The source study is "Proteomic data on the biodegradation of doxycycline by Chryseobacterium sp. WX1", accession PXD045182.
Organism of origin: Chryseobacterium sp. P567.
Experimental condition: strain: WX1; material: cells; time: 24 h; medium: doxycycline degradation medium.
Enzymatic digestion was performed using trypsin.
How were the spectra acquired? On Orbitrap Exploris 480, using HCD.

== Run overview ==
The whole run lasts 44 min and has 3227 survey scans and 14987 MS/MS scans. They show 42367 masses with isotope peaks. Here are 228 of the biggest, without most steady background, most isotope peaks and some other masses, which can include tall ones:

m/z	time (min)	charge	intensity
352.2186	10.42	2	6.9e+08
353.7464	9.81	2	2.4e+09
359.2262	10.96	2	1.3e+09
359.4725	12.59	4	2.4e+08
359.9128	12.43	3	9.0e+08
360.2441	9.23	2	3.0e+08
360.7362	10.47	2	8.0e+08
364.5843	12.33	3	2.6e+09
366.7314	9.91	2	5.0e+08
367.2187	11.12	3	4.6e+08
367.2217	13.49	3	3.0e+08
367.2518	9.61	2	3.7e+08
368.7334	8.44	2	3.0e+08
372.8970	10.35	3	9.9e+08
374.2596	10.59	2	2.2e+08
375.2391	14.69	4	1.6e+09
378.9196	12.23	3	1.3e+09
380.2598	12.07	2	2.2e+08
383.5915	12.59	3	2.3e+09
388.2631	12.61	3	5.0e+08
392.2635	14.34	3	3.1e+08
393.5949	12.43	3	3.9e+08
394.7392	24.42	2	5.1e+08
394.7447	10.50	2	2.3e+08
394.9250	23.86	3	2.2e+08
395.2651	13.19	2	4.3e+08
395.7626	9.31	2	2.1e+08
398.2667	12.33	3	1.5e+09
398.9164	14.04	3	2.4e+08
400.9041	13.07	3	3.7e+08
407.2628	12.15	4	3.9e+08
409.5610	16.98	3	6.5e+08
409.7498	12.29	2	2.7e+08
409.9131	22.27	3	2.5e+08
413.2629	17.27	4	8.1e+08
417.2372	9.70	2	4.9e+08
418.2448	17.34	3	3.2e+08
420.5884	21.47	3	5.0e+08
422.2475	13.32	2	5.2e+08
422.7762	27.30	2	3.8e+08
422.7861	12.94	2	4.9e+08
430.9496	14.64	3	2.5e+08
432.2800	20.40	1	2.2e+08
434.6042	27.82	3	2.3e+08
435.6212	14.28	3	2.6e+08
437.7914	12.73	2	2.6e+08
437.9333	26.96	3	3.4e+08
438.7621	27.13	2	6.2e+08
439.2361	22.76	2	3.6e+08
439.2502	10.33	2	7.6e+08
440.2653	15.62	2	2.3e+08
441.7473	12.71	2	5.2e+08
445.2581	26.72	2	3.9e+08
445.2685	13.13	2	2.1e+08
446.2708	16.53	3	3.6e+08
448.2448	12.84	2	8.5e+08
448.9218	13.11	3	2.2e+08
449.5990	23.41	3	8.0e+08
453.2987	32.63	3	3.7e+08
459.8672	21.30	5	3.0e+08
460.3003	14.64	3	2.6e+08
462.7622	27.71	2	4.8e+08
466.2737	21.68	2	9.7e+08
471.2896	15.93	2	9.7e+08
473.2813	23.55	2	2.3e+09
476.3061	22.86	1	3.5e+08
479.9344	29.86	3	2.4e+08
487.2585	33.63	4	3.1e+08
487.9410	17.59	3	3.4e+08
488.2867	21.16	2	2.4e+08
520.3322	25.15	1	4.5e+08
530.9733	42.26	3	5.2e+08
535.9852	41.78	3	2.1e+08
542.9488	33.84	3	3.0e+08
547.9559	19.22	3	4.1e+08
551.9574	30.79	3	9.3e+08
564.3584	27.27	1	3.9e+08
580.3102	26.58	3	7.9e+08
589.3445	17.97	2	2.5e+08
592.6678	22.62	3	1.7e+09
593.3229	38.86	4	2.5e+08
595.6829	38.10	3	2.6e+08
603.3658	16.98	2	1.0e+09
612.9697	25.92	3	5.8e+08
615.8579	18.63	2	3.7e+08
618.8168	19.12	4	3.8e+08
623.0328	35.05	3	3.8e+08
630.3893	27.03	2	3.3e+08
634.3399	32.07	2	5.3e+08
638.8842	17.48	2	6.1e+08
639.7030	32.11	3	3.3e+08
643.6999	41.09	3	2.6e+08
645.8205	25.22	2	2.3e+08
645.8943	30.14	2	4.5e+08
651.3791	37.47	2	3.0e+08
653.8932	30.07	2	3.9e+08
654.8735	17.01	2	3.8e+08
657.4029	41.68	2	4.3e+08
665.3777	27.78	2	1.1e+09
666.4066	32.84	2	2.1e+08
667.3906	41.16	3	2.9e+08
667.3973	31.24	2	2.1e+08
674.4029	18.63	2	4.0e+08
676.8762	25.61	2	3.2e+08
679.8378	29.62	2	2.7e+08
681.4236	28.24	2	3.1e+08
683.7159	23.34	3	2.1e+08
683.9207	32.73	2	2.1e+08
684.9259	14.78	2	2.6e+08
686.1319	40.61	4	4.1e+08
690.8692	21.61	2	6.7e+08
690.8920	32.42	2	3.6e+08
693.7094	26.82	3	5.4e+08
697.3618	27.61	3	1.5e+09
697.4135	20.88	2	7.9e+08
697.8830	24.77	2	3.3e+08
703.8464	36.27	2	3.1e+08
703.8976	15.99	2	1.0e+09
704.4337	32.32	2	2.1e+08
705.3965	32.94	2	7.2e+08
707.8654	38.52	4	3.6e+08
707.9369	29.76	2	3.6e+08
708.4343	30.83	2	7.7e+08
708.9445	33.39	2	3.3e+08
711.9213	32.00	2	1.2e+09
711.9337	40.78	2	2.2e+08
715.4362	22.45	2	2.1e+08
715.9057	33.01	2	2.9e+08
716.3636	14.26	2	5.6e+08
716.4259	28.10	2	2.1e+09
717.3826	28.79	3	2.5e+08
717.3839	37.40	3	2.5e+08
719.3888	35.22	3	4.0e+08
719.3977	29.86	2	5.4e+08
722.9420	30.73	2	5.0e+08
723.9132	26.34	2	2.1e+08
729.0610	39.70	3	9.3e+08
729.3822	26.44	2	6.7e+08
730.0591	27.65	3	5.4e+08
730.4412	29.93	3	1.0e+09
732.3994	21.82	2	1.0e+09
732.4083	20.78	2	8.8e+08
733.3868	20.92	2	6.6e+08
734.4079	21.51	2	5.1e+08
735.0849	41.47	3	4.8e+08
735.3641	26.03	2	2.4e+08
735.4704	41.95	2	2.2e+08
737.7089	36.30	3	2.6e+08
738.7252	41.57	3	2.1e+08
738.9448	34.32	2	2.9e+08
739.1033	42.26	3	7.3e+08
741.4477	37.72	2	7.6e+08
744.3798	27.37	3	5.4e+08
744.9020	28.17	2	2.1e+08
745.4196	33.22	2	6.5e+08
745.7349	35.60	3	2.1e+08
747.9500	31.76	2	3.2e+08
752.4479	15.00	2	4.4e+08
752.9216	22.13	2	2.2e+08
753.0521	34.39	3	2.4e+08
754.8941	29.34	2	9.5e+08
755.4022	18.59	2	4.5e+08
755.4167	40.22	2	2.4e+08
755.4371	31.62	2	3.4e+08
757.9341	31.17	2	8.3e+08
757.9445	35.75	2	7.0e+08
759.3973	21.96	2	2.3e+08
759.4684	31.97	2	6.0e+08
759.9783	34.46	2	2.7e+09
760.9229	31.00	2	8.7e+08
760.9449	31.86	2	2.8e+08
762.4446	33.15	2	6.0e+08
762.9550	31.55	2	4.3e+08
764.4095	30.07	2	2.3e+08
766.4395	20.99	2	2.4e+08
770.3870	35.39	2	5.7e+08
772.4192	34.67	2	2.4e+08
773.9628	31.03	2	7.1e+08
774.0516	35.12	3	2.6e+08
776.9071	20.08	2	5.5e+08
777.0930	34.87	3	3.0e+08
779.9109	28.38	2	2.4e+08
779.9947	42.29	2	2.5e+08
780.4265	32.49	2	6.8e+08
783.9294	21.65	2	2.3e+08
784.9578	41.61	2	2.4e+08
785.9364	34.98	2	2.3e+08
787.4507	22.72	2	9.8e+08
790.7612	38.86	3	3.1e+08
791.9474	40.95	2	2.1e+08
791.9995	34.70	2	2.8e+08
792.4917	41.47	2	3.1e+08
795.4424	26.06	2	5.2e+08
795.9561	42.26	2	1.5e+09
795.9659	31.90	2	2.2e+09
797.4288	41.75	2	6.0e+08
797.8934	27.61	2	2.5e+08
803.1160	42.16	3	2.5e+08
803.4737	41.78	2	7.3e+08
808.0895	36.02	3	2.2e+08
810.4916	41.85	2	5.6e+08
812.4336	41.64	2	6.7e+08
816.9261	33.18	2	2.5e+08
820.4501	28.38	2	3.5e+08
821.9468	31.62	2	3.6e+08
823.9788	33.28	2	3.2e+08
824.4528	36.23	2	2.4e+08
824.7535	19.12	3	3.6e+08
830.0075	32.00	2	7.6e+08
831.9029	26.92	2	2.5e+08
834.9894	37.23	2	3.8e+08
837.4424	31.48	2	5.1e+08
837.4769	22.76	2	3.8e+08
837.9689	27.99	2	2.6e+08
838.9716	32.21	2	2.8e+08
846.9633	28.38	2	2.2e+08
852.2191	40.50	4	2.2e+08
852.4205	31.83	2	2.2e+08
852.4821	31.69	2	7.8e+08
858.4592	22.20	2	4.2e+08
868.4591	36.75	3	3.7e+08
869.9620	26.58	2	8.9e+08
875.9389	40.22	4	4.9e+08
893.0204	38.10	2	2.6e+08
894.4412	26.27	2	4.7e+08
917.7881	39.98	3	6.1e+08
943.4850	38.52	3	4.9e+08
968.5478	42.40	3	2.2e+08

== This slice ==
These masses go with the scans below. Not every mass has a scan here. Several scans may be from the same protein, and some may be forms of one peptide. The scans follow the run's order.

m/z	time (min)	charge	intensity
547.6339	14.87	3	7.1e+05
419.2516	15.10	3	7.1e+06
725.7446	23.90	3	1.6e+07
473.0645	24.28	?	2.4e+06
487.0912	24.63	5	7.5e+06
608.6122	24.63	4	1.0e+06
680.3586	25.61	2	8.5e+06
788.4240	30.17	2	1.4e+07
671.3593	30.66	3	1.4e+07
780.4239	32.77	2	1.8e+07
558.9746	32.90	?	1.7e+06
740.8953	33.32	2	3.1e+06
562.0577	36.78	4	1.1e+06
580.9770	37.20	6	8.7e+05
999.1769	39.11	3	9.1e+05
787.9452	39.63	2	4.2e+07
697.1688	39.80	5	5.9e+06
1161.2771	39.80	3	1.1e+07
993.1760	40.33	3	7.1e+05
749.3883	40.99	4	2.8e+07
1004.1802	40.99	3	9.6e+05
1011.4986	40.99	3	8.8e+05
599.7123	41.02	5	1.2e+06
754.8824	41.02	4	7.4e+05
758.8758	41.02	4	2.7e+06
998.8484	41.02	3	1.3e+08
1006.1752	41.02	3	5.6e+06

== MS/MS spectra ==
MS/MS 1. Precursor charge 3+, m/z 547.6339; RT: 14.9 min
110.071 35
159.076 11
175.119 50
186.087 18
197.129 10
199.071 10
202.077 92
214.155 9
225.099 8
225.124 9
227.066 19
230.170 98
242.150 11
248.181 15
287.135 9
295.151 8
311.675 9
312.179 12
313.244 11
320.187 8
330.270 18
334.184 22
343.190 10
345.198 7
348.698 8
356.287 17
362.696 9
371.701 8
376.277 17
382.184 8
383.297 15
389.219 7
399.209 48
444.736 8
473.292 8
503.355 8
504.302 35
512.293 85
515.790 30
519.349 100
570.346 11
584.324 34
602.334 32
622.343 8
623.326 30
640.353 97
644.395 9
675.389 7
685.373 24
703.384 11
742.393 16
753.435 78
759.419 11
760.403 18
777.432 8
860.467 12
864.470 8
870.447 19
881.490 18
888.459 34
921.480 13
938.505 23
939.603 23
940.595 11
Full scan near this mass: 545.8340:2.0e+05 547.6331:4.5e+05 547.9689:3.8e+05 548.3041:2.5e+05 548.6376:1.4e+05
Matched peaks: 110.071 (imm H); 159.076 (internal TG); 175.119 (y1); 186.087 (internal GQ); 214.155 (internal QL-CO); 225.099 (internal SH); 227.066 (b2-H2O); 230.170 (intact tag); 242.150 (internal QL); 287.135 (internal TGQ); 295.151 (y2-NH3); 311.675 (y5-H2O++); 312.179 (y2); 343.190 (b4-H2O++); 371.701 (b5-H2O++); 382.184 (y3-NH3); 399.209 (y3); 444.736 (b6++); 473.292 (internal DK[TMT6plex]); 512.293 (y4); 584.324 (b3-H2O); 602.334 (b3); 622.343 (y5-H2O); 623.326 (y5-NH3); 640.353 (y5); 644.395 (internal K[TMT6plex]TGQ); 675.389 (a4); 685.373 (b4-H2O); 703.384 (b4); 742.393 (b5-H2O); 753.435 (y6); 760.403 (b5); 860.467 (a6); 864.470 (y7-NH3); 870.447 (b6-H2O); 881.490 (y7); 888.459 (b6); 921.480 (y8-NH3)
Leading candidate: EDK[TMT6plex]TGQLQLSHR - secure
Protein: Small ribosomal subunit protein bS1 (AOB46_04880, A0A0N1KSP9, Chryseobacterium indologenes)

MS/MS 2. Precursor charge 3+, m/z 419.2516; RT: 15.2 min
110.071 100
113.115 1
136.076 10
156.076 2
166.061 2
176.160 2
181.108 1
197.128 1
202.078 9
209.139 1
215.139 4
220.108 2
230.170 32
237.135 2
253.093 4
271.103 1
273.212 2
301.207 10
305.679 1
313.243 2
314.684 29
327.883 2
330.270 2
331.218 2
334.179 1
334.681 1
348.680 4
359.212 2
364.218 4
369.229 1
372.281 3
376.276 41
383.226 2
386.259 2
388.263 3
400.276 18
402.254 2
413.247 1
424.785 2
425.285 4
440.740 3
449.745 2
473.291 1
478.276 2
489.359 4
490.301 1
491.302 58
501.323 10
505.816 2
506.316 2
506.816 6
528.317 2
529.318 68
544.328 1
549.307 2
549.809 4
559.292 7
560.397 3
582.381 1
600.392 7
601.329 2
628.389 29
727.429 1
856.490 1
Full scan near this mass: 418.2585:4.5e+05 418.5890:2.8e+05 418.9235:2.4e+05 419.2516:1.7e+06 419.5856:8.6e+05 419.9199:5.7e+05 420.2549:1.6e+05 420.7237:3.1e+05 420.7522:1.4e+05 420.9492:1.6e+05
Matched peaks: 110.071 (imm H); 209.139 (internal VH-CO); 230.170 (intact tag); 237.135 (internal VH); 253.093 (internal HD); 273.212 (a1); 301.207 (b1); 305.679 (y3-H2O++); 314.684 (y3++); 364.218 (y4++); 372.281 (a2); 376.276 (y1); 383.226 (b5++); 400.276 (b2); 413.247 (parent-H2O+++); 440.740 (b6++); 473.291 (y2-H2O); 478.276 (y6++); 491.302 (y2); 501.323 (a3); 529.318 (b3); 600.392 (a4); 628.389 (b4); 727.429 (y4)
Leading candidate: [TMT6plex]-AVEVHDK[TMT6plex] - secure
Protein: Small ribosomal subunit protein bS1 (AOB46_04880, A0A0N1KSP9, Chryseobacterium indologenes)

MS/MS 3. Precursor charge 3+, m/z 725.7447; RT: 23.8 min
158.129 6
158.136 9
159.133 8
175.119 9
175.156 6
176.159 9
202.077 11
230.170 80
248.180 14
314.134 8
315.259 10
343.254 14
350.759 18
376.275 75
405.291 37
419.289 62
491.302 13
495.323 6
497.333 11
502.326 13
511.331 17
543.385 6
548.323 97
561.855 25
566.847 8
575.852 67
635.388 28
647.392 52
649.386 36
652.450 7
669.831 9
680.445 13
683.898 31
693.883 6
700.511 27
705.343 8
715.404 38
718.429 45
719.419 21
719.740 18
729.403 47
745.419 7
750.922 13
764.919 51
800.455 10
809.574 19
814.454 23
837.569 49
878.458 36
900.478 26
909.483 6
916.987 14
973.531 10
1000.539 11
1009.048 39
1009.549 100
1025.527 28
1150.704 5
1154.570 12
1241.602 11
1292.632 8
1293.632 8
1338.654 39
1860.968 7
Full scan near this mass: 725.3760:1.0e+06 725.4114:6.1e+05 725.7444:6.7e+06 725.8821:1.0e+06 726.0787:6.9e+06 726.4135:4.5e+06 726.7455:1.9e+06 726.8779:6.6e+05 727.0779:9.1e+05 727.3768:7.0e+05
Matched peaks: 230.170 (intact tag); 314.134 (internal PSE); 315.259 (a1); 343.254 (b1); 350.759 (b2++); 376.275 (y1); 419.289 (b3++); 491.302 (y2); 495.323 (internal K[TMT6plex]H); 502.326 (b5-H2O++); 511.331 (b5++); 548.323 (y3); 566.847 (b6-H2O++); 575.852 (b6++); 647.392 (y4); 649.386 (b7++); 669.831 (y10++); 700.511 (b2); 718.429 (y5); 719.740 (parent-H2O+++); 729.403 (b8++); 764.919 (b9++); 809.574 (a3); 814.454 (b10++); 837.569 (b3); 878.458 (y6); 900.478 (b12++); 916.987 (y12++); 1025.527 (y7); 1150.704 (b6); 1154.570 (y8); 1241.602 (y9); 1338.654 (y10)
Leading candidate: [TMT6plex]-IK[TMT6plex]HPSEFC[Carbamidomethyl]AVGDK[TMT6plex] - secure
Protein: Small ribosomal subunit protein bS1 (AOB46_04880, A0A0N1KSP9, Chryseobacterium indologenes)

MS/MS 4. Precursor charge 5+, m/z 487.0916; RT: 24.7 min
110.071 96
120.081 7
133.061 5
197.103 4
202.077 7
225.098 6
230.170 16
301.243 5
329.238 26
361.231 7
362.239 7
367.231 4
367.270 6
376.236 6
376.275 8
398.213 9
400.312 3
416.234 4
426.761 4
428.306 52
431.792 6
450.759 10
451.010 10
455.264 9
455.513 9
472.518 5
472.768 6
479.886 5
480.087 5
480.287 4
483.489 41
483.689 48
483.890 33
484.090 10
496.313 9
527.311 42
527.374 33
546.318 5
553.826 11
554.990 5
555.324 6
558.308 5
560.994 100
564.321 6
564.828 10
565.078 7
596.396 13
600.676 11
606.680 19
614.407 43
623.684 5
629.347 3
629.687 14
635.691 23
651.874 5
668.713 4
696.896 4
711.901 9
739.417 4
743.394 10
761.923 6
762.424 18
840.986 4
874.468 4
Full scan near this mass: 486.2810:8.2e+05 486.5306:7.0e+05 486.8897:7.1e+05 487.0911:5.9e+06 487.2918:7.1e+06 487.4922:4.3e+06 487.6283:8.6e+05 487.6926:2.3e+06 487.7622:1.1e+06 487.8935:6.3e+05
Matched peaks: 110.071 (imm H); 120.081 (imm F); 197.103 (internal SH-CO); 225.098 (internal SH); 230.170 (intact tag); 301.243 (a1); 329.238 (b1); 367.231 (b5-H2O++); 367.270 (y2++); 376.236 (b5++); 376.275 (y1); 400.312 (a2); 426.761 (b6++); 428.306 (b2); 431.792 (y3++); 483.489 (parent-H2O^5); 483.689 (parent-NH3^5); 483.890 (parent-NH3^5 iso1); 484.090 (parent-NH3^5 iso2); 496.313 (y4++); 527.311 (y9+++); 527.374 (b3); 553.826 (y5++); 560.994 (y10+++); 596.396 (b4-H2O); 606.680 (y11+++); 614.407 (b4); 635.691 (y12+++); 668.713 (y13+++); 696.896 (y7-NH3++); 711.901 (b11-H2O++); 840.986 (y10++)
Leading candidate: [TMT6plex]-VVVSHTGIFRDEEK[TMT6plex]K[TMT6plex] - secure
Protein: Small ribosomal subunit protein bS1 (AOB46_04880, A0A0N1KSP9, Chryseobacterium indologenes)

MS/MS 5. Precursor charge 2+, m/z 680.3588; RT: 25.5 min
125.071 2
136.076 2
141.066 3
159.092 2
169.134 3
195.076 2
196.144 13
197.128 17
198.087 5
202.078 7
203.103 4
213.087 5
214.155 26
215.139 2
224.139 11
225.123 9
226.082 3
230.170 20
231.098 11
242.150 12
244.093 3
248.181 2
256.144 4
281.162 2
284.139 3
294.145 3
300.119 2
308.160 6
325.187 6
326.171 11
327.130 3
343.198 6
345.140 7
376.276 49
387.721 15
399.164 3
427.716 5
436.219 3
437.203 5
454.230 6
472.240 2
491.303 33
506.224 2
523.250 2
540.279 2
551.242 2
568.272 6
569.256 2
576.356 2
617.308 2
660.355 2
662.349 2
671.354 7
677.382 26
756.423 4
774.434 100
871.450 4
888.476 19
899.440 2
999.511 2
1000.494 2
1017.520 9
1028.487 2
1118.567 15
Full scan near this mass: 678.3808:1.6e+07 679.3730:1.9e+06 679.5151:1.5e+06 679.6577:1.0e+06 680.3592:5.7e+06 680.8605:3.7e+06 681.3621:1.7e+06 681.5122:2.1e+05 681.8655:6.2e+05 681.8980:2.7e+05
Matched peaks: 159.092 (imm W); 197.128 (internal LT-H2O); 203.103 (internal TE-CO); 213.087 (internal TE-H2O); 214.155 (a2); 215.139 (internal LT); 224.139 (b2-H2O); 225.123 (b2-NH3); 226.082 (internal EN-H2O); 230.170 (intact tag); 231.098 (internal TE); 242.150 (b2); 244.093 (internal EN); 256.144 (internal PW-CO); 284.139 (internal PW); 325.187 (b3-H2O); 326.171 (b3-NH3); 327.130 (internal TEN-H2O); 343.198 (b3); 345.140 (internal TEN); 376.276 (y1); 387.721 (y4++); 399.164 (internal PWD); 454.230 (b4-H2O); 472.240 (b4); 491.303 (y2); 568.272 (b5-H2O); 569.256 (b5-NH3); 660.355 (y3-NH3); 671.354 (parent-H2O++); 677.382 (y3); 756.423 (y4-H2O); 774.434 (y4); 871.450 (y5-NH3); 888.476 (y5); 999.511 (y6-H2O); 1000.494 (y6-NH3); 1017.520 (y6); 1118.567 (y7)
Leading candidate: QLTENPWDK[TMT6plex] - secure
Protein: Small ribosomal subunit protein bS1 (AOB46_04880, A0A0N1KSP9, Chryseobacterium indologenes)

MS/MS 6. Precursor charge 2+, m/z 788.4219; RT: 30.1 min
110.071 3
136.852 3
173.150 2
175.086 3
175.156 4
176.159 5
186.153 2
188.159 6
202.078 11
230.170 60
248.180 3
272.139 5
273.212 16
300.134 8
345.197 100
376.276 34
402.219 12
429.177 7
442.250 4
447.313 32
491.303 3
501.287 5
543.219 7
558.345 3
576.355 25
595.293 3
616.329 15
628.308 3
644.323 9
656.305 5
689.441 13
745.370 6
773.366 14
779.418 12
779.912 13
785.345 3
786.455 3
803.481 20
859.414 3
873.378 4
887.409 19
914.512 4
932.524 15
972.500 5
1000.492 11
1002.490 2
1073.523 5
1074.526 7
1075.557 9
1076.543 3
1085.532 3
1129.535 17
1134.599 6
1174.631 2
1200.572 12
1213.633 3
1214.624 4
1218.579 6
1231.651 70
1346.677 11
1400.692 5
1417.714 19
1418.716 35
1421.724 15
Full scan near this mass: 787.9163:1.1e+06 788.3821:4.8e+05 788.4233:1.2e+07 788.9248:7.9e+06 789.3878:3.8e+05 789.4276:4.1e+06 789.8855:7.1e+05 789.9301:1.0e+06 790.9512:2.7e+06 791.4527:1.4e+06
Matched peaks: 230.170 (intact tag); 272.139 (internal PW[Oxidation]-CO); 300.134 (internal PW[Oxidation]); 345.197 (b1); 376.276 (y1); 429.177 (internal PW[Oxidation]E); 442.250 (b2); 447.313 (y2); 543.219 (internal PW[Oxidation]EN); 558.345 (y3-H2O); 576.355 (y3); 616.329 (y8++); 644.323 (b3); 656.305 (internal PW[Oxidation]ENI); 689.441 (y4); 745.370 (a4); 773.366 (b4); 779.418 (parent-H2O++); 779.912 (parent-NH3++); 785.345 (internal PW[Oxidation]ENIE); 786.455 (y5-NH3); 803.481 (y5); 859.414 (a5); 887.409 (b5); 914.512 (y6-H2O); 932.524 (y6); 972.500 (a6); 1000.492 (b6); 1129.535 (b7); 1134.599 (y7); 1200.572 (b8); 1213.633 (y8-H2O); 1214.624 (y8-NH3); 1231.651 (y8)
Leading candidate: [TMT6plex]-DPW[Oxidation]ENIEAK[TMT6plex] - probable
Protein: Small ribosomal subunit protein bS1 (AOB46_04880, A0A0N1KSP9, Chryseobacterium indologenes)

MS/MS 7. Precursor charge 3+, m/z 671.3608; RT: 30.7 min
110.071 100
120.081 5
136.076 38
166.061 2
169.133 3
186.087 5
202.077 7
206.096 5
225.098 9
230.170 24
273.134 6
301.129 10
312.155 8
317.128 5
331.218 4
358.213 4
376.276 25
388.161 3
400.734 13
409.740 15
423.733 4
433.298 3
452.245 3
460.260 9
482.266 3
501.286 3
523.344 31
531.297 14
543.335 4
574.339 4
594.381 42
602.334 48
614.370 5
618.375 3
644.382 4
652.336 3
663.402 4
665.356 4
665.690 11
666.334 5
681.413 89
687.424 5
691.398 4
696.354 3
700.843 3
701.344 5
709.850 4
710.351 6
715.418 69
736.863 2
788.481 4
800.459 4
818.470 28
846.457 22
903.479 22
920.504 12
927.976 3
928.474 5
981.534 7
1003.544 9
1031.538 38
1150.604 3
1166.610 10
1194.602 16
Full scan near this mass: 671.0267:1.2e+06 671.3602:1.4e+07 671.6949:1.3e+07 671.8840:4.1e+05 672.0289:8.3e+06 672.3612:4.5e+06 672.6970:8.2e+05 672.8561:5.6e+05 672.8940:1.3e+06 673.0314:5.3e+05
Matched peaks: 110.071 (imm H); 120.081 (imm F); 136.076 (imm Y); 186.087 (internal GQ); 225.098 (internal HS); 230.170 (intact tag); 273.134 (internal YH-CO); 301.129 (internal YH); 317.128 (internal MGQ); 331.218 (b1); 376.276 (y1); 388.161 (internal YHS); 400.734 (y5-H2O++); 409.740 (y5++); 460.260 (b2); 482.266 (y6-H2O++); 523.344 (y2); 531.297 (b3); 574.339 (a4); 594.381 (y3); 602.334 (b4); 663.402 (y4-H2O); 665.356 (parent-H2O+++); 665.690 (parent-NH3+++); 666.334 (b10++); 681.413 (y4); 687.424 (a5); 700.843 (b11-H2O++); 701.344 (b11-H2O++ iso1); 709.850 (b11++); 710.351 (b11++ iso1); 715.418 (b5); 800.459 (y5-H2O); 818.470 (y5); 846.457 (b6); 903.479 (b7); 981.534 (y6); 1003.544 (a8); 1031.538 (b8); 1166.610 (y8); 1194.602 (b9)
Leading candidate: [TMT6plex]-TEAALMGQYHSAFK[TMT6plex] - secure
Protein: DUF58 domain-containing protein (EU348_03865, A0A411DJ25, Chryseobacterium indologenes)

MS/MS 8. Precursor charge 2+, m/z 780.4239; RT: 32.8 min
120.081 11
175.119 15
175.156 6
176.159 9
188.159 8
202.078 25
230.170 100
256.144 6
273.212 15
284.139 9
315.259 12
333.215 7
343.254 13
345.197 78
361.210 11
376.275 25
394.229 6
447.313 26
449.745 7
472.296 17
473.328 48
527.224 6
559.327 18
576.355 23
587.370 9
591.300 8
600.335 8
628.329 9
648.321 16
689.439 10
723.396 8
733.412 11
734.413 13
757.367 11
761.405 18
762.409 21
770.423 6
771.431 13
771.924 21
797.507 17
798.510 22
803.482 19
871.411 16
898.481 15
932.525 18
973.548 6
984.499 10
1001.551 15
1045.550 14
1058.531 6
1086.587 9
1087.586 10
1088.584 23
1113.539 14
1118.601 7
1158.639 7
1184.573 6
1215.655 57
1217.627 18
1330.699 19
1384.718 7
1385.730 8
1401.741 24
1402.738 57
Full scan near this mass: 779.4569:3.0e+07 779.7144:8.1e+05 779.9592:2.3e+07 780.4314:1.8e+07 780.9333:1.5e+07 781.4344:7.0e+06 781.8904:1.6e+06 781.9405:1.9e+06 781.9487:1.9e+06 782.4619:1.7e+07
Compared with scan 6, the neutral mass is about 16.00 Da lighter. Recurring here: that scan's b1, y1, y2, y3, y4, y5 and y6. Moved by the same mass: that scan's b3 to 628.329, b4 to 757.367, b5 to 871.411, b6 to 984.499, b7 to 1113.539.
Matched peaks: 230.170 (intact tag); 345.197 (b1); 376.275 (y1); 447.313 (y2); 527.224 (internal PWEN); 559.327 (y3-NH3); 576.355 (y3); 600.335 (a3); 628.329 (b3); 689.439 (y4); 757.367 (b4); 803.482 (y5); 871.411 (b5); 932.525 (y6); 984.499 (b6); 1113.539 (b7); 1118.601 (y7); 1184.573 (b8); 1215.655 (y8)
Leading candidate: [TMT6plex]-DPWENIEAK[TMT6plex] - secure
Protein: Small ribosomal subunit protein bS1 (AOB46_04880, A0A0N1KSP9, Chryseobacterium indologenes)

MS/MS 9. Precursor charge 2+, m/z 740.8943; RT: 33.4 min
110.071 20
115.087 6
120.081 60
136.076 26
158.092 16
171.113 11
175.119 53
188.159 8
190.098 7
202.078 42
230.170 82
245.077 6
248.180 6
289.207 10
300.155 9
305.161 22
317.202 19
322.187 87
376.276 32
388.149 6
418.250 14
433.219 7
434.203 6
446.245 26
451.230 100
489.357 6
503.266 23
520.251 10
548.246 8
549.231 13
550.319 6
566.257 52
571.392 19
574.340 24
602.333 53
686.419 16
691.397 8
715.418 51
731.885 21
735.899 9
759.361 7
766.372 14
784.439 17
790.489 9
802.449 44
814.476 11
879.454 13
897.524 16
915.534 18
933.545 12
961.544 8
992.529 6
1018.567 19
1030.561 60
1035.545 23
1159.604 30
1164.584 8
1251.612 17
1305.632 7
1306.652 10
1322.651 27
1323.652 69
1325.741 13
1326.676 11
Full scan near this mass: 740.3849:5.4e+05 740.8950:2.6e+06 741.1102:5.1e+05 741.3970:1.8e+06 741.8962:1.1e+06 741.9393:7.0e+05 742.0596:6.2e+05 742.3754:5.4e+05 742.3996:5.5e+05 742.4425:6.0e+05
Matched peaks: 120.081 (imm F); 158.092 (y1-NH3); 175.119 (y1); 230.170 (intact tag); 245.077 (internal N[Deamidated]E); 289.207 (a1); 305.161 (y2-NH3); 317.202 (b1); 322.187 (y2); 418.250 (a2); 433.219 (y3-H2O); 434.203 (y3-NH3); 446.245 (b2); 451.230 (y3); 503.266 (b3); 548.246 (y4-H2O); 549.231 (y4-NH3); 566.257 (y4); 574.340 (a4); 602.333 (b4); 715.418 (b5); 731.885 (parent-H2O++); 766.372 (y6); 784.439 (b6-H2O); 802.449 (b6); 879.454 (y7); 897.524 (b7-H2O); 915.534 (b7); 1030.561 (b8); 1035.545 (y9); 1159.604 (b9); 1164.584 (y10)
Leading candidate: [TMT6plex]-SEGVISLN[Deamidated]EFR - secure
Protein: Small ribosomal subunit protein bS1 (AOB46_04880, A0A0N1KSP9, Chryseobacterium indologenes)

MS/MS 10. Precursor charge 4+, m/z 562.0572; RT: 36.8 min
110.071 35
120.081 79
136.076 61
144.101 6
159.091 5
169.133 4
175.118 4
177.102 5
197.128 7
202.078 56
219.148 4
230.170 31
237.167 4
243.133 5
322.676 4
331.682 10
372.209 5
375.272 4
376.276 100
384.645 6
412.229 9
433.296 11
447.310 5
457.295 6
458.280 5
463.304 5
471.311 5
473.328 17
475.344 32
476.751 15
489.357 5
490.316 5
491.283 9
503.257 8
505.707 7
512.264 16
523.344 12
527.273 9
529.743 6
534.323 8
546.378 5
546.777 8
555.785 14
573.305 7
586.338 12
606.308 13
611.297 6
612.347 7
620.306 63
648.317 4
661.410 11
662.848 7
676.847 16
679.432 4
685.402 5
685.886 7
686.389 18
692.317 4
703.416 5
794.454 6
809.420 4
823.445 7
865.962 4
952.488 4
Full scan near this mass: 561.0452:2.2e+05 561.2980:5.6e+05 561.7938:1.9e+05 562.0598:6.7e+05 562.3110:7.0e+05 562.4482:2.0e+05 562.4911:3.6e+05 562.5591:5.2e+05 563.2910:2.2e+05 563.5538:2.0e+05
Matched peaks: 110.071 (imm H); 120.081 (imm F); 230.170 (intact tag); 243.133 (internal EL); 376.276 (y1); 412.229 (b5++); 475.344 (y2); 476.751 (b6++); 527.273 (b7++); 546.777 (b8-H2O++); 555.785 (b8++); 573.305 (b3); 611.297 (b9-H2O++); 620.306 (b9++); 676.847 (b10++); 679.432 (y4); 686.389 (b4); 794.454 (y5); 823.445 (b5); 952.488 (b6)
Leading candidate: [TMT6plex]-VN[Deamidated]ELHETGEIVN[Deamidated]GFVK[TMT6plex] - probable
Protein: Small ribosomal subunit protein bS1 (AOB46_04880, A0A0N1KSP9, Chryseobacterium indologenes)

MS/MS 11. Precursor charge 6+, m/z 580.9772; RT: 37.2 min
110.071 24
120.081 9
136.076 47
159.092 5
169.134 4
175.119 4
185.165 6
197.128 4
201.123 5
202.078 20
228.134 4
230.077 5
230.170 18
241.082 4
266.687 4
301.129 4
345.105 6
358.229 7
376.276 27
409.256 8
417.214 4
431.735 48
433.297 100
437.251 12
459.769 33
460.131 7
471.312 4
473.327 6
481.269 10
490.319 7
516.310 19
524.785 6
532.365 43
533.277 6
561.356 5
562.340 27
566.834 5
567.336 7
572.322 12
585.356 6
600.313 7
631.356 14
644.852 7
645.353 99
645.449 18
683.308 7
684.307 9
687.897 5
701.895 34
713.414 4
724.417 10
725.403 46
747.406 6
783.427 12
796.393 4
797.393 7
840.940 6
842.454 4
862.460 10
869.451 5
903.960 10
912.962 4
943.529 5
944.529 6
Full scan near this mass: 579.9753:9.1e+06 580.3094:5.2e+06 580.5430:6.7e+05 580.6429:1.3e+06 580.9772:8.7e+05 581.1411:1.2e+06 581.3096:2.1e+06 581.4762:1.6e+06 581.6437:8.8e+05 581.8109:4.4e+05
Matched peaks: 136.076 (imm Y); 201.123 (internal SL); 228.134 (internal LN); 230.077 (internal DN); 230.170 (intact tag); 266.687 (y3++); 345.105 (internal DDN); 376.276 (y1); 433.297 (y2); 459.769 (b4++); 460.131 (internal DDND); 516.310 (b5++); 532.365 (y3); 572.322 (b6-NH3++); 645.353 (b7++); 645.449 (y4); 701.895 (b8++); 783.427 (b9++); 903.960 (b12-NH3++)
Leading candidate: [TMT6plex]-EK[TMT6plex]SDLEEIYNGSLNNLDDNDVLVGK[TMT6plex] - probable
Protein: Small ribosomal subunit protein bS1 (AOB46_04880, A0A0N1KSP9, Chryseobacterium indologenes)

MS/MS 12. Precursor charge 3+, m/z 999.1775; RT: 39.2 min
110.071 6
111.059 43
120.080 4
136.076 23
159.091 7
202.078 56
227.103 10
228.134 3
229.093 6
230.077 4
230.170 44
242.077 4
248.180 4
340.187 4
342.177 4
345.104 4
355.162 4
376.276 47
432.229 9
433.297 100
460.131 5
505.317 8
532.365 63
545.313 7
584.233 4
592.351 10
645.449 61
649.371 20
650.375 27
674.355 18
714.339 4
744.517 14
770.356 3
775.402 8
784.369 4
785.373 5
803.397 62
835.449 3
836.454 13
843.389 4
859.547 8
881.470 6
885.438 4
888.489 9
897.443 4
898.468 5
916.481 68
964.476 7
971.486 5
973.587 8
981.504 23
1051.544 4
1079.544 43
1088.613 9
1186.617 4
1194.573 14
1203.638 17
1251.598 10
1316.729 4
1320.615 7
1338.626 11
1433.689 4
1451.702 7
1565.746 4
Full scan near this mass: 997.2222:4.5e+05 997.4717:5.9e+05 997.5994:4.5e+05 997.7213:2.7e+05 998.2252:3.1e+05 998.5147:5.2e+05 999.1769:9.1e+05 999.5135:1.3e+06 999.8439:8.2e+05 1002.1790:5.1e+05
Relative to scan 11, this peptide measures about 485.31 Da lighter. Shared peaks include that scan's y1, y2, y3 and y4.
Matched peaks: 136.076 (imm Y); 228.134 (internal LN); 229.093 (internal NN); 230.077 (internal DN); 230.170 (intact tag); 342.177 (internal LNN); 345.104 (internal DDN); 376.276 (y1); 432.229 (b2); 433.297 (y2); 460.131 (internal DDND); 532.365 (y3); 545.313 (b3); 645.449 (y4); 674.355 (b4); 744.517 (y5); 775.402 (a5); 803.397 (b5); 859.547 (y6); 888.489 (a6); 898.468 (b6-H2O); 916.481 (b6); 973.587 (y7); 1051.544 (a7); 1079.544 (b7); 1088.613 (y8); 1186.617 (y9-NH3); 1194.573 (b8); 1203.638 (y9); 1251.598 (b9); 1316.729 (y10); 1320.615 (b10-H2O); 1338.626 (b10); 1433.689 (b11-H2O); 1451.702 (b11); 1565.746 (b12)
Leading candidate: [TMT6plex]-SDLEEIYN[Deamidated]GSLNNLDDNDVLVGK[TMT6plex] - secure
Protein: Small ribosomal subunit protein bS1 (AOB46_04880, A0A0N1KSP9, Chryseobacterium indologenes)

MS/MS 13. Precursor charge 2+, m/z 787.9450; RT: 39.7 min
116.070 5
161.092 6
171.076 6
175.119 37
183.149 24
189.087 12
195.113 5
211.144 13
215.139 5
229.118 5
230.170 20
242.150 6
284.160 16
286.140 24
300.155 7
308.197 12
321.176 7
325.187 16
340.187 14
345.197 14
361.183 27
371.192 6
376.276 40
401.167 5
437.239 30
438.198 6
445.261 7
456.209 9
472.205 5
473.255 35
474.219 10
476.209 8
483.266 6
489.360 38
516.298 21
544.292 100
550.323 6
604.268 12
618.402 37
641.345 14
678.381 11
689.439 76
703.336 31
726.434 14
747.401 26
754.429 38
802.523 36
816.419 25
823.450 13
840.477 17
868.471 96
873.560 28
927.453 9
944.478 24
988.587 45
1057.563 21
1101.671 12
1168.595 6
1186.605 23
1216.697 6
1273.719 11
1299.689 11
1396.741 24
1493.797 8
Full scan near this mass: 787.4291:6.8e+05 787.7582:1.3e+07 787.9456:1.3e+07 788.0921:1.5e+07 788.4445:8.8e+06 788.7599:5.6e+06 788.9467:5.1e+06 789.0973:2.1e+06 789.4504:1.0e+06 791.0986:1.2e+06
Matched peaks: 161.092 (a2); 171.076 (b2-H2O); 189.087 (b2); 230.170 (intact tag); 284.160 (b3-H2O); 286.140 (internal LGD); 300.155 (internal IDA); 371.192 (internal DALA); 376.276 (y1); 401.167 (internal GDID); 456.209 (b5-H2O); 474.219 (b5); 489.360 (y2); 618.402 (y3); 689.439 (y4); 802.523 (y5); 873.560 (y6); 988.587 (y7); 1101.671 (y8); 1216.697 (y9); 1273.719 (y10)
Leading candidate: STLGDIDALAELK[TMT6plex] - secure
Protein: Small ribosomal subunit protein bS1 (AOB46_04880, A0A0N1KSP9, Chryseobacterium indologenes)

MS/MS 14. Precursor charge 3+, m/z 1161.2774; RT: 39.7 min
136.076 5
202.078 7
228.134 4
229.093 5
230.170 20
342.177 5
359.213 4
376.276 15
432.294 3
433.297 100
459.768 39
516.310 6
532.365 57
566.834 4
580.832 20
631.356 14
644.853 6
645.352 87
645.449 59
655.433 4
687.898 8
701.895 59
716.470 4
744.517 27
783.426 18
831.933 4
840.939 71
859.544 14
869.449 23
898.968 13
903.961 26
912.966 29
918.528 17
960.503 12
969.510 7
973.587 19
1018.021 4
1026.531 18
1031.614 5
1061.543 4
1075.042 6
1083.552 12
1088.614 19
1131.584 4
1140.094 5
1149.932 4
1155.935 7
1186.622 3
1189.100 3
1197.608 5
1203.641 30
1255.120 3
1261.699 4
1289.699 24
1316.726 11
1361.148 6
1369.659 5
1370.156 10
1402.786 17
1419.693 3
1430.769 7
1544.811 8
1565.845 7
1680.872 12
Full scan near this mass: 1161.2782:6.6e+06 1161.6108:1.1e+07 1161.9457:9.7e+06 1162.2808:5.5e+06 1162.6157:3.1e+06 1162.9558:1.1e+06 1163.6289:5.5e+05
Compared with scan 11, the neutral mass is about 0.99 Da heavier. Shared peaks include that scan's b5++, b7++, b8++, b9++, y1, y2, y3 and y4.
Matched peaks: 136.076 (imm Y); 228.134 (internal LN); 229.093 (internal NN); 230.170 (intact tag); 342.177 (internal LNN); 359.213 (b1); 376.276 (y1); 433.297 (y2); 459.768 (b4++); 516.310 (b5++); 532.365 (y3); 580.832 (b6++); 645.352 (b7++); 645.449 (y4); 701.895 (b8++); 716.470 (b2); 744.517 (y5); 783.426 (b9++); 831.933 (b10-H2O++); 840.939 (b10++); 859.544 (y6); 869.449 (b11++); 903.961 (b12-H2O++); 912.966 (b12++); 918.528 (b4); 960.503 (b13-H2O++); 969.510 (b13++); 973.587 (y7); 1018.021 (b14-NH3++); 1026.531 (b14++); 1031.614 (b5); 1075.042 (b15-NH3++); 1083.552 (b15++); 1088.614 (y8); 1131.584 (b16-NH3++); 1140.094 (b16++); 1186.622 (y9-NH3); 1189.100 (b17-NH3++); 1197.608 (b17++); 1203.641 (y9); 1255.120 (b18++); 1261.699 (a7); 1289.699 (b7); 1316.726 (y10); 1361.148 (b20-NH3++); 1369.659 (b20++); 1370.156 (b20++ iso1); 1402.786 (b8); 1430.769 (y11); 1544.811 (y12); 1565.845 (b9); 1680.872 (b10)
Leading candidate: [TMT6plex]-EK[TMT6plex]SDLEEIYN[Deamidated]GSLNNLDDNDVLVGK[TMT6plex] - secure
Protein: Small ribosomal subunit protein bS1 (AOB46_04880, A0A0N1KSP9, Chryseobacterium indologenes)

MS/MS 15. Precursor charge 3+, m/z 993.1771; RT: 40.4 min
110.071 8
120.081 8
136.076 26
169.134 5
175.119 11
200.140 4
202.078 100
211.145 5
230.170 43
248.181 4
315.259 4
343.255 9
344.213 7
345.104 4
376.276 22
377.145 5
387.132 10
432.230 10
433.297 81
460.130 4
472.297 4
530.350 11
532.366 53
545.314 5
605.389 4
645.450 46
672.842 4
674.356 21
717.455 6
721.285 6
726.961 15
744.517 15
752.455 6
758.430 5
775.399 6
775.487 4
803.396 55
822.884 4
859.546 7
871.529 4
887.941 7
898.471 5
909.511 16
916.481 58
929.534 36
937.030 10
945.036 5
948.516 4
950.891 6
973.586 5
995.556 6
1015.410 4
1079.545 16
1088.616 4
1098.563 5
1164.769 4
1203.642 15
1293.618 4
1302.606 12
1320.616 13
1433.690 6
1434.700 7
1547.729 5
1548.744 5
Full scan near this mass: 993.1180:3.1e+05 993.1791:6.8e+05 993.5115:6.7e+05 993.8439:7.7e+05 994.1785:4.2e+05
Relative to scan 12, the neutral mass is about 18.00 Da lighter. Shared peaks include that scan's y2, y3, y4, y5, y6, y7, y8 and y9. Moved by the same mass: that scan's b10 to 1320.616, b11 to 1433.690.
Matched peaks: 136.076 (imm Y); 230.170 (intact tag); 345.104 (internal DDN); 376.276 (y1); 432.230 (b2); 433.297 (y2); 460.130 (internal DDND); 532.366 (y3); 545.314 (b3); 645.450 (y4); 674.356 (b4); 744.517 (y5); 775.399 (a5); 803.396 (b5); 859.546 (y6); 898.471 (b6-H2O); 916.481 (b6); 973.586 (y7); 1079.545 (b7); 1088.616 (y8); 1203.642 (y9); 1302.606 (b10-H2O); 1320.616 (b10); 1433.690 (b11); 1434.700 (b11 iso1)
Leading candidate: [TMT6plex]-SDLEEIYN[Ammonia-loss]GSLNNLDDNDVLVGK[TMT6plex] - favoured
Protein: Small ribosomal subunit protein bS1 (AOB46_04880, A0A0N1KSP9, Chryseobacterium indologenes), if the peptide is right

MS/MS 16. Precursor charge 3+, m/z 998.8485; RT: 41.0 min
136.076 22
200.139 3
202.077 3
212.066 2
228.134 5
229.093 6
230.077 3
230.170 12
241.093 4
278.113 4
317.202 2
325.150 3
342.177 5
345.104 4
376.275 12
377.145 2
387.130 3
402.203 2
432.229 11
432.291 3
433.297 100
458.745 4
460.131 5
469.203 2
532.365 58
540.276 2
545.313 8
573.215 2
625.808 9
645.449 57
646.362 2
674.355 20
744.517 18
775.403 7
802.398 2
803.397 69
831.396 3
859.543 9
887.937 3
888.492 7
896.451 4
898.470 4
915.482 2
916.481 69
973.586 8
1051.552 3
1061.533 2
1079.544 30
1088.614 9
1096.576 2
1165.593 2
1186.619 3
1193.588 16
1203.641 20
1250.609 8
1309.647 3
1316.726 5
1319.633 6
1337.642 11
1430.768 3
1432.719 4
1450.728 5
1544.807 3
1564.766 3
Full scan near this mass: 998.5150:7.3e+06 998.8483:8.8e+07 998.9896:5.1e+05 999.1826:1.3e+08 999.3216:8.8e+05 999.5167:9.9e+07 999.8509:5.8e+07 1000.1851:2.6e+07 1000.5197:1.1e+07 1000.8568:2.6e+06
Against scan 12, the neutral mass is about 0.99 Da lighter. Recurring here: that scan's y3, y4, y5, y6, y7, y8, y9 and y10. Shifted by that mass: scan 12's b8 to 1193.588, b9 to 1250.609, b10 to 1337.642, b11 to 1450.728, b12 to 1564.766.
Matched peaks: 136.076 (imm Y); 200.139 (internal LN-CO); 228.134 (internal LN); 229.093 (internal NN); 230.077 (internal DN); 230.170 (intact tag); 278.113 (internal YN); 317.202 (b1); 342.177 (internal LNN); 345.104 (internal DDN); 376.275 (y1); 432.229 (b2); 433.297 (y2); 460.131 (internal DDND); 532.365 (y3); 545.313 (b3); 645.449 (y4); 646.362 (a4); 674.355 (b4); 744.517 (y5); 775.403 (a5); 803.397 (b5); 859.543 (y6); 888.492 (a6); 898.470 (b6-H2O); 916.481 (b6); 973.586 (y7); 1051.552 (a7); 1061.533 (b7-H2O); 1079.544 (b7); 1088.614 (y8); 1096.576 (y18++); 1165.593 (a8); 1186.619 (y9-NH3); 1193.588 (b8); 1203.641 (y9); 1250.609 (b9); 1309.647 (a10); 1316.726 (y10); 1319.633 (b10-H2O); 1337.642 (b10); 1430.768 (y11); 1432.719 (b11-H2O); 1450.728 (b11); 1544.807 (y12); 1564.766 (b12)
Leading candidate: [TMT6plex]-SDLEEIYNGSLNNLDDNDVLVGK[TMT6plex] - secure
Protein: Small ribosomal subunit protein bS1 (AOB46_04880, A0A0N1KSP9, Chryseobacterium indologenes)

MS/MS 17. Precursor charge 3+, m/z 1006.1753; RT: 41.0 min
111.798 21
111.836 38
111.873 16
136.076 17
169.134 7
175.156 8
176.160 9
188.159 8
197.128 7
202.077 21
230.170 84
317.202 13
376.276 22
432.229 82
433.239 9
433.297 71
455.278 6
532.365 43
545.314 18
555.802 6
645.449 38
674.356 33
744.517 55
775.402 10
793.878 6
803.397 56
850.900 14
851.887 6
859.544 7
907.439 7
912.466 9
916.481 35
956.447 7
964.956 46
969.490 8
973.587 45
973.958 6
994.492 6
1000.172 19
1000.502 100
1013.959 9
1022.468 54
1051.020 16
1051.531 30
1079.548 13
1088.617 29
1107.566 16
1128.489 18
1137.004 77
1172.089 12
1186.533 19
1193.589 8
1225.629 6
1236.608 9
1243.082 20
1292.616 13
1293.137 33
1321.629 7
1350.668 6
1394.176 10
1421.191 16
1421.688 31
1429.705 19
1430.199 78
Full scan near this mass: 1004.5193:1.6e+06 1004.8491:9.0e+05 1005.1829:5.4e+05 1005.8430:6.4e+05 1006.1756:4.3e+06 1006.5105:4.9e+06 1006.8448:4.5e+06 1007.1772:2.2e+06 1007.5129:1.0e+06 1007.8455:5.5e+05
Compared with scan 16, this peptide measures about 21.98 Da heavier. The peaks in common include scan 16's b8, y1, y2, y3, y4, y5, y6 and y7. Moved by the same mass, divided by the ion's charge: scan 16's y9 to 1225.629, y18++ to 1107.566.
Matched peaks: 136.076 (imm Y); 230.170 (intact tag); 317.202 (b1); 376.276 (y1); 432.229 (b2); 433.297 (y2); 532.365 (y3); 545.314 (b3); 555.802 (y8++); 645.449 (y4); 674.356 (b4); 744.517 (y5); 775.402 (a5); 803.397 (b5); 859.544 (y6); 912.466 (y15++); 916.481 (b6); 969.490 (y16++); 973.587 (y7); 1000.172 (parent-H2O+++); 1000.502 (parent-NH3+++); 1051.020 (y17++); 1051.531 (y17++ iso1); 1079.548 (b7); 1107.566 (y18++); 1172.089 (y19++); 1193.589 (b8); 1225.629 (y9); 1236.608 (y20++); 1293.137 (y21++); 1350.668 (y22++)
Leading candidate: [TMT6plex]-SDLEEIYNGSLNNLDDNDVLVGK[TMT6plex] + a sodium ion in place of a proton (+21.982 Da) (site open) - probable
Protein: Small ribosomal subunit protein bS1 (AOB46_04880, A0A0N1KSP9, Chryseobacterium indologenes)

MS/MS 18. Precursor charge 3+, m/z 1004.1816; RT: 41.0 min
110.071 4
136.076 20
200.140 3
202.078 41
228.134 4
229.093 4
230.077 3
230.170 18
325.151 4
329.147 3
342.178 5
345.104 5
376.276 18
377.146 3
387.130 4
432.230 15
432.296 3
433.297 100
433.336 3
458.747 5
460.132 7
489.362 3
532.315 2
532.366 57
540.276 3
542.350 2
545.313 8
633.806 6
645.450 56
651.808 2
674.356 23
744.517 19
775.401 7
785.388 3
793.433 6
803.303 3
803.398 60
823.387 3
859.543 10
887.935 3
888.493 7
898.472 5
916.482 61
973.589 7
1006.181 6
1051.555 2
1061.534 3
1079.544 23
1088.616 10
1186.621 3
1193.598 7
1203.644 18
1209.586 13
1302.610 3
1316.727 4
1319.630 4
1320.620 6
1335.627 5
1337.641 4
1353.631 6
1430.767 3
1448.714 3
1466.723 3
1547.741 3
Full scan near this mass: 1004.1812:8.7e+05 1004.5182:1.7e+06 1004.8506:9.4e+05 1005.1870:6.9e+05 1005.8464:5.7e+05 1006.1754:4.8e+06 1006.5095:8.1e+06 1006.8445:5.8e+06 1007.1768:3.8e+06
Matched peaks: 136.076 (imm Y); 200.140 (internal NL-CO); 228.134 (internal NL); 230.077 (internal N[Deamidated]N); 230.170 (intact tag); 329.147 (internal NDV); 345.104 (internal DDN); 376.276 (y1); 432.230 (b2); 433.297 (y2); 460.132 (internal DDND); 545.313 (b3); 674.356 (b4); 775.401 (a5); 785.388 (b5-H2O); 803.398 (b5); 888.493 (a6); 898.472 (b6-H2O); 916.482 (b6); 1051.555 (a7); 1061.534 (b7-H2O); 1079.544 (b7); 1193.598 (b8); 1319.630 (b10-H2O); 1320.620 (b10-NH3); 1337.641 (b10); 1547.741 (b12-H2O)
Leading candidate: [TMT6plex]-SDLEEIYNGSLN[Deamidated]NLDDNDVLIGK[TMT6plex] selected as M+1 - uncertain; alternatively [TMT6plex]-SDLEEIYNGSLNN[Deamidated]LDDNDVLIGK[TMT6plex] selected as M+1 - outside chance; alternatively [TMT6plex]-SDLEEIYNGSLNNLDDN[Deamidated]DVLIGK[TMT6plex] selected as M+1 - outside chance
Protein: a variant or close relative of Small ribosomal subunit protein bS1 (AOB46_04880, A0A0N1KSP9, Chryseobacterium indologenes)

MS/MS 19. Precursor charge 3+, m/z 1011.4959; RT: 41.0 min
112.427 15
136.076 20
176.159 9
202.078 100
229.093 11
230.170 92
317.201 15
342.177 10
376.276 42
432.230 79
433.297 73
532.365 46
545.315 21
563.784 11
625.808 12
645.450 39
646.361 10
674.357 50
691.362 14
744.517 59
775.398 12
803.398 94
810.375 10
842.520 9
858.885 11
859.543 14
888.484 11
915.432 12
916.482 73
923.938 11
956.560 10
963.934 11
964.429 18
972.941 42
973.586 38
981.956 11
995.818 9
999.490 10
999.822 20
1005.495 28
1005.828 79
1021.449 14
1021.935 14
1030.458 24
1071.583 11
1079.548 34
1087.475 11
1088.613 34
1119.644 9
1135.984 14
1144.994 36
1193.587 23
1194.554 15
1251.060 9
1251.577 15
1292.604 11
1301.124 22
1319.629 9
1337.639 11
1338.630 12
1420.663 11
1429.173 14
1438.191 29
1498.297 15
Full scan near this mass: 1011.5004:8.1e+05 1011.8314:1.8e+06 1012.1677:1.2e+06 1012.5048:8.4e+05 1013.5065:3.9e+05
Relative to scan 16, the neutral mass is about 37.94 Da heavier. Shared peaks include scan 16's y1, y2, y3, y4, y5, y6, y7 and y8.
Matched peaks: 136.076 (imm Y); 229.093 (internal NN); 230.170 (intact tag); 317.201 (b1); 342.177 (internal LNN); 376.276 (y1); 432.230 (b2); 433.297 (y2); 532.365 (y3); 545.315 (b3); 645.450 (y4); 646.361 (a4); 674.357 (b4); 744.517 (y5); 775.398 (a5); 803.398 (b5); 842.520 (y6-NH3); 859.543 (y6); 888.484 (a6); 916.482 (b6); 956.560 (y7-NH3); 973.586 (y7); 1005.495 (parent-H2O+++); 1005.828 (parent-NH3+++); 1071.583 (y8-NH3); 1079.548 (b7); 1088.613 (y8); 1193.587 (b8); 1301.124 (y21++); 1319.629 (b10-H2O); 1337.639 (b10)
Leading candidate: [TMT6plex]-SDLEEIYNGSLNNLDDNDVLVGK[TMT6plex] + a calcium ion in place of two protons (+37.947 Da) (site open) - probable
Protein: Small ribosomal subunit protein bS1 (AOB46_04880, A0A0N1KSP9, Chryseobacterium indologenes)

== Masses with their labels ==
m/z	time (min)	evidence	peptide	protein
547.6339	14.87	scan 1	EDK[TMT6plex]TGQLQLSHR	Small ribosomal subunit protein bS1 (A0A0N1KSP9)
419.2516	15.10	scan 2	[TMT6plex]-AVEVHDK[TMT6plex]	Small ribosomal subunit protein bS1 (A0A0N1KSP9)
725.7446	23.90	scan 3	[TMT6plex]-IK[TMT6plex]HPSEFC[Carbamidomethyl]AVGDK[TMT6plex]	Small ribosomal subunit protein bS1 (A0A0N1KSP9)
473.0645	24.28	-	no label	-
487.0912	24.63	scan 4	[TMT6plex]-VVVSHTGIFRDEEK[TMT6plex]K[TMT6plex]	Small ribosomal subunit protein bS1 (A0A0N1KSP9)
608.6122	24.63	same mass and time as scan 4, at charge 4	[TMT6plex]-VVVSHTGIFRDEEK[TMT6plex]K[TMT6plex]	Small ribosomal subunit protein bS1 (A0A0N1KSP9)
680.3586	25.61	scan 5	QLTENPWDK[TMT6plex]	Small ribosomal subunit protein bS1 (A0A0N1KSP9)
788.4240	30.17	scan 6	[TMT6plex]-DPW[Oxidation]ENIEAK[TMT6plex]	Small ribosomal subunit protein bS1 (A0A0N1KSP9)
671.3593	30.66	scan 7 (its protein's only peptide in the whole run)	[TMT6plex]-TEAALMGQYHSAFK[TMT6plex]	DUF58 domain-containing protein (A0A411DJ25) (rests on one peptide)
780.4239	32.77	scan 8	[TMT6plex]-DPWENIEAK[TMT6plex]	Small ribosomal subunit protein bS1 (A0A0N1KSP9)
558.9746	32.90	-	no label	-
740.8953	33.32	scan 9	[TMT6plex]-SEGVISLN[Deamidated]EFR	Small ribosomal subunit protein bS1 (A0A0N1KSP9)
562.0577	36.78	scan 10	[TMT6plex]-VN[Deamidated]ELHETGEIVN[Deamidated]GFVK[TMT6plex]	Small ribosomal subunit protein bS1 (A0A0N1KSP9)
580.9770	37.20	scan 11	[TMT6plex]-EK[TMT6plex]SDLEEIYNGSLNNLDDNDVLVGK[TMT6plex]	Small ribosomal subunit protein bS1 (A0A0N1KSP9)
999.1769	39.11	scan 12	[TMT6plex]-SDLEEIYN[Deamidated]GSLNNLDDNDVLVGK[TMT6plex]	Small ribosomal subunit protein bS1 (A0A0N1KSP9)
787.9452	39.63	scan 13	STLGDIDALAELK[TMT6plex]	Small ribosomal subunit protein bS1 (A0A0N1KSP9)
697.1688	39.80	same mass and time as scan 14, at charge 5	[TMT6plex]-EK[TMT6plex]SDLEEIYN[Deamidated]GSLNNLDDNDVLVGK[TMT6plex]	Small ribosomal subunit protein bS1 (A0A0N1KSP9)
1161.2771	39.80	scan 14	[TMT6plex]-EK[TMT6plex]SDLEEIYN[Deamidated]GSLNNLDDNDVLVGK[TMT6plex]	Small ribosomal subunit protein bS1 (A0A0N1KSP9)
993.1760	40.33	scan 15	[TMT6plex]-SDLEEIYN[Ammonia-loss]GSLNNLDDNDVLVGK[TMT6plex] (uncertain)	Small ribosomal subunit protein bS1 (A0A0N1KSP9), if the peptide is right
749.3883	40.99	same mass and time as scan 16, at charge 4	[TMT6plex]-SDLEEIYNGSLNNLDDNDVLVGK[TMT6plex]	Small ribosomal subunit protein bS1 (A0A0N1KSP9)
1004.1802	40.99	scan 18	[TMT6plex]-SDLEEIYNGSLN[Deamidated]NLDDNDVLIGK[TMT6plex] selected as M+1 (uncertain)	a variant or close relative of Small ribosomal subunit protein bS1 (A0A0N1KSP9)
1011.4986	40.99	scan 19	[TMT6plex]-SDLEEIYNGSLNNLDDNDVLVGK[TMT6plex], carrying a calcium ion in place of two protons (+37.947 Da) at an undetermined site	Small ribosomal subunit protein bS1 (A0A0N1KSP9)
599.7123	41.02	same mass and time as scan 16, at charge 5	[TMT6plex]-SDLEEIYNGSLNNLDDNDVLVGK[TMT6plex]	Small ribosomal subunit protein bS1 (A0A0N1KSP9)
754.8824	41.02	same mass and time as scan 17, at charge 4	[TMT6plex]-SDLEEIYNGSLNNLDDNDVLVGK[TMT6plex] and a sodium ion in place of a proton (+21.982 Da), position not fixed by the fragments	Small ribosomal subunit protein bS1 (A0A0N1KSP9)
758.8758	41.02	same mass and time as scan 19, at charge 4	[TMT6plex]-SDLEEIYNGSLNNLDDNDVLVGK[TMT6plex] plus a calcium ion in place of two protons (+37.947 Da), site not determined	Small ribosomal subunit protein bS1 (A0A0N1KSP9)
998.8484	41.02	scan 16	[TMT6plex]-SDLEEIYNGSLNNLDDNDVLVGK[TMT6plex]	Small ribosomal subunit protein bS1 (A0A0N1KSP9)
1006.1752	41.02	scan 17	[TMT6plex]-SDLEEIYNGSLNNLDDNDVLVGK[TMT6plex] plus a sodium ion in place of a proton (+21.982 Da), site not determined	Small ribosomal subunit protein bS1 (A0A0N1KSP9)

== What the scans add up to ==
- Scans 1, 2, 3, 4, 5, 6, 8, 9, 10, 11, 12, 13, 14, 16, 17, 18 and 19: 12 peptides of Small ribosomal subunit protein bS1 (AOB46_04880, A0A0N1KSP9, Chryseobacterium indologenes) or of its close relatives. Scan 15 may belong here too.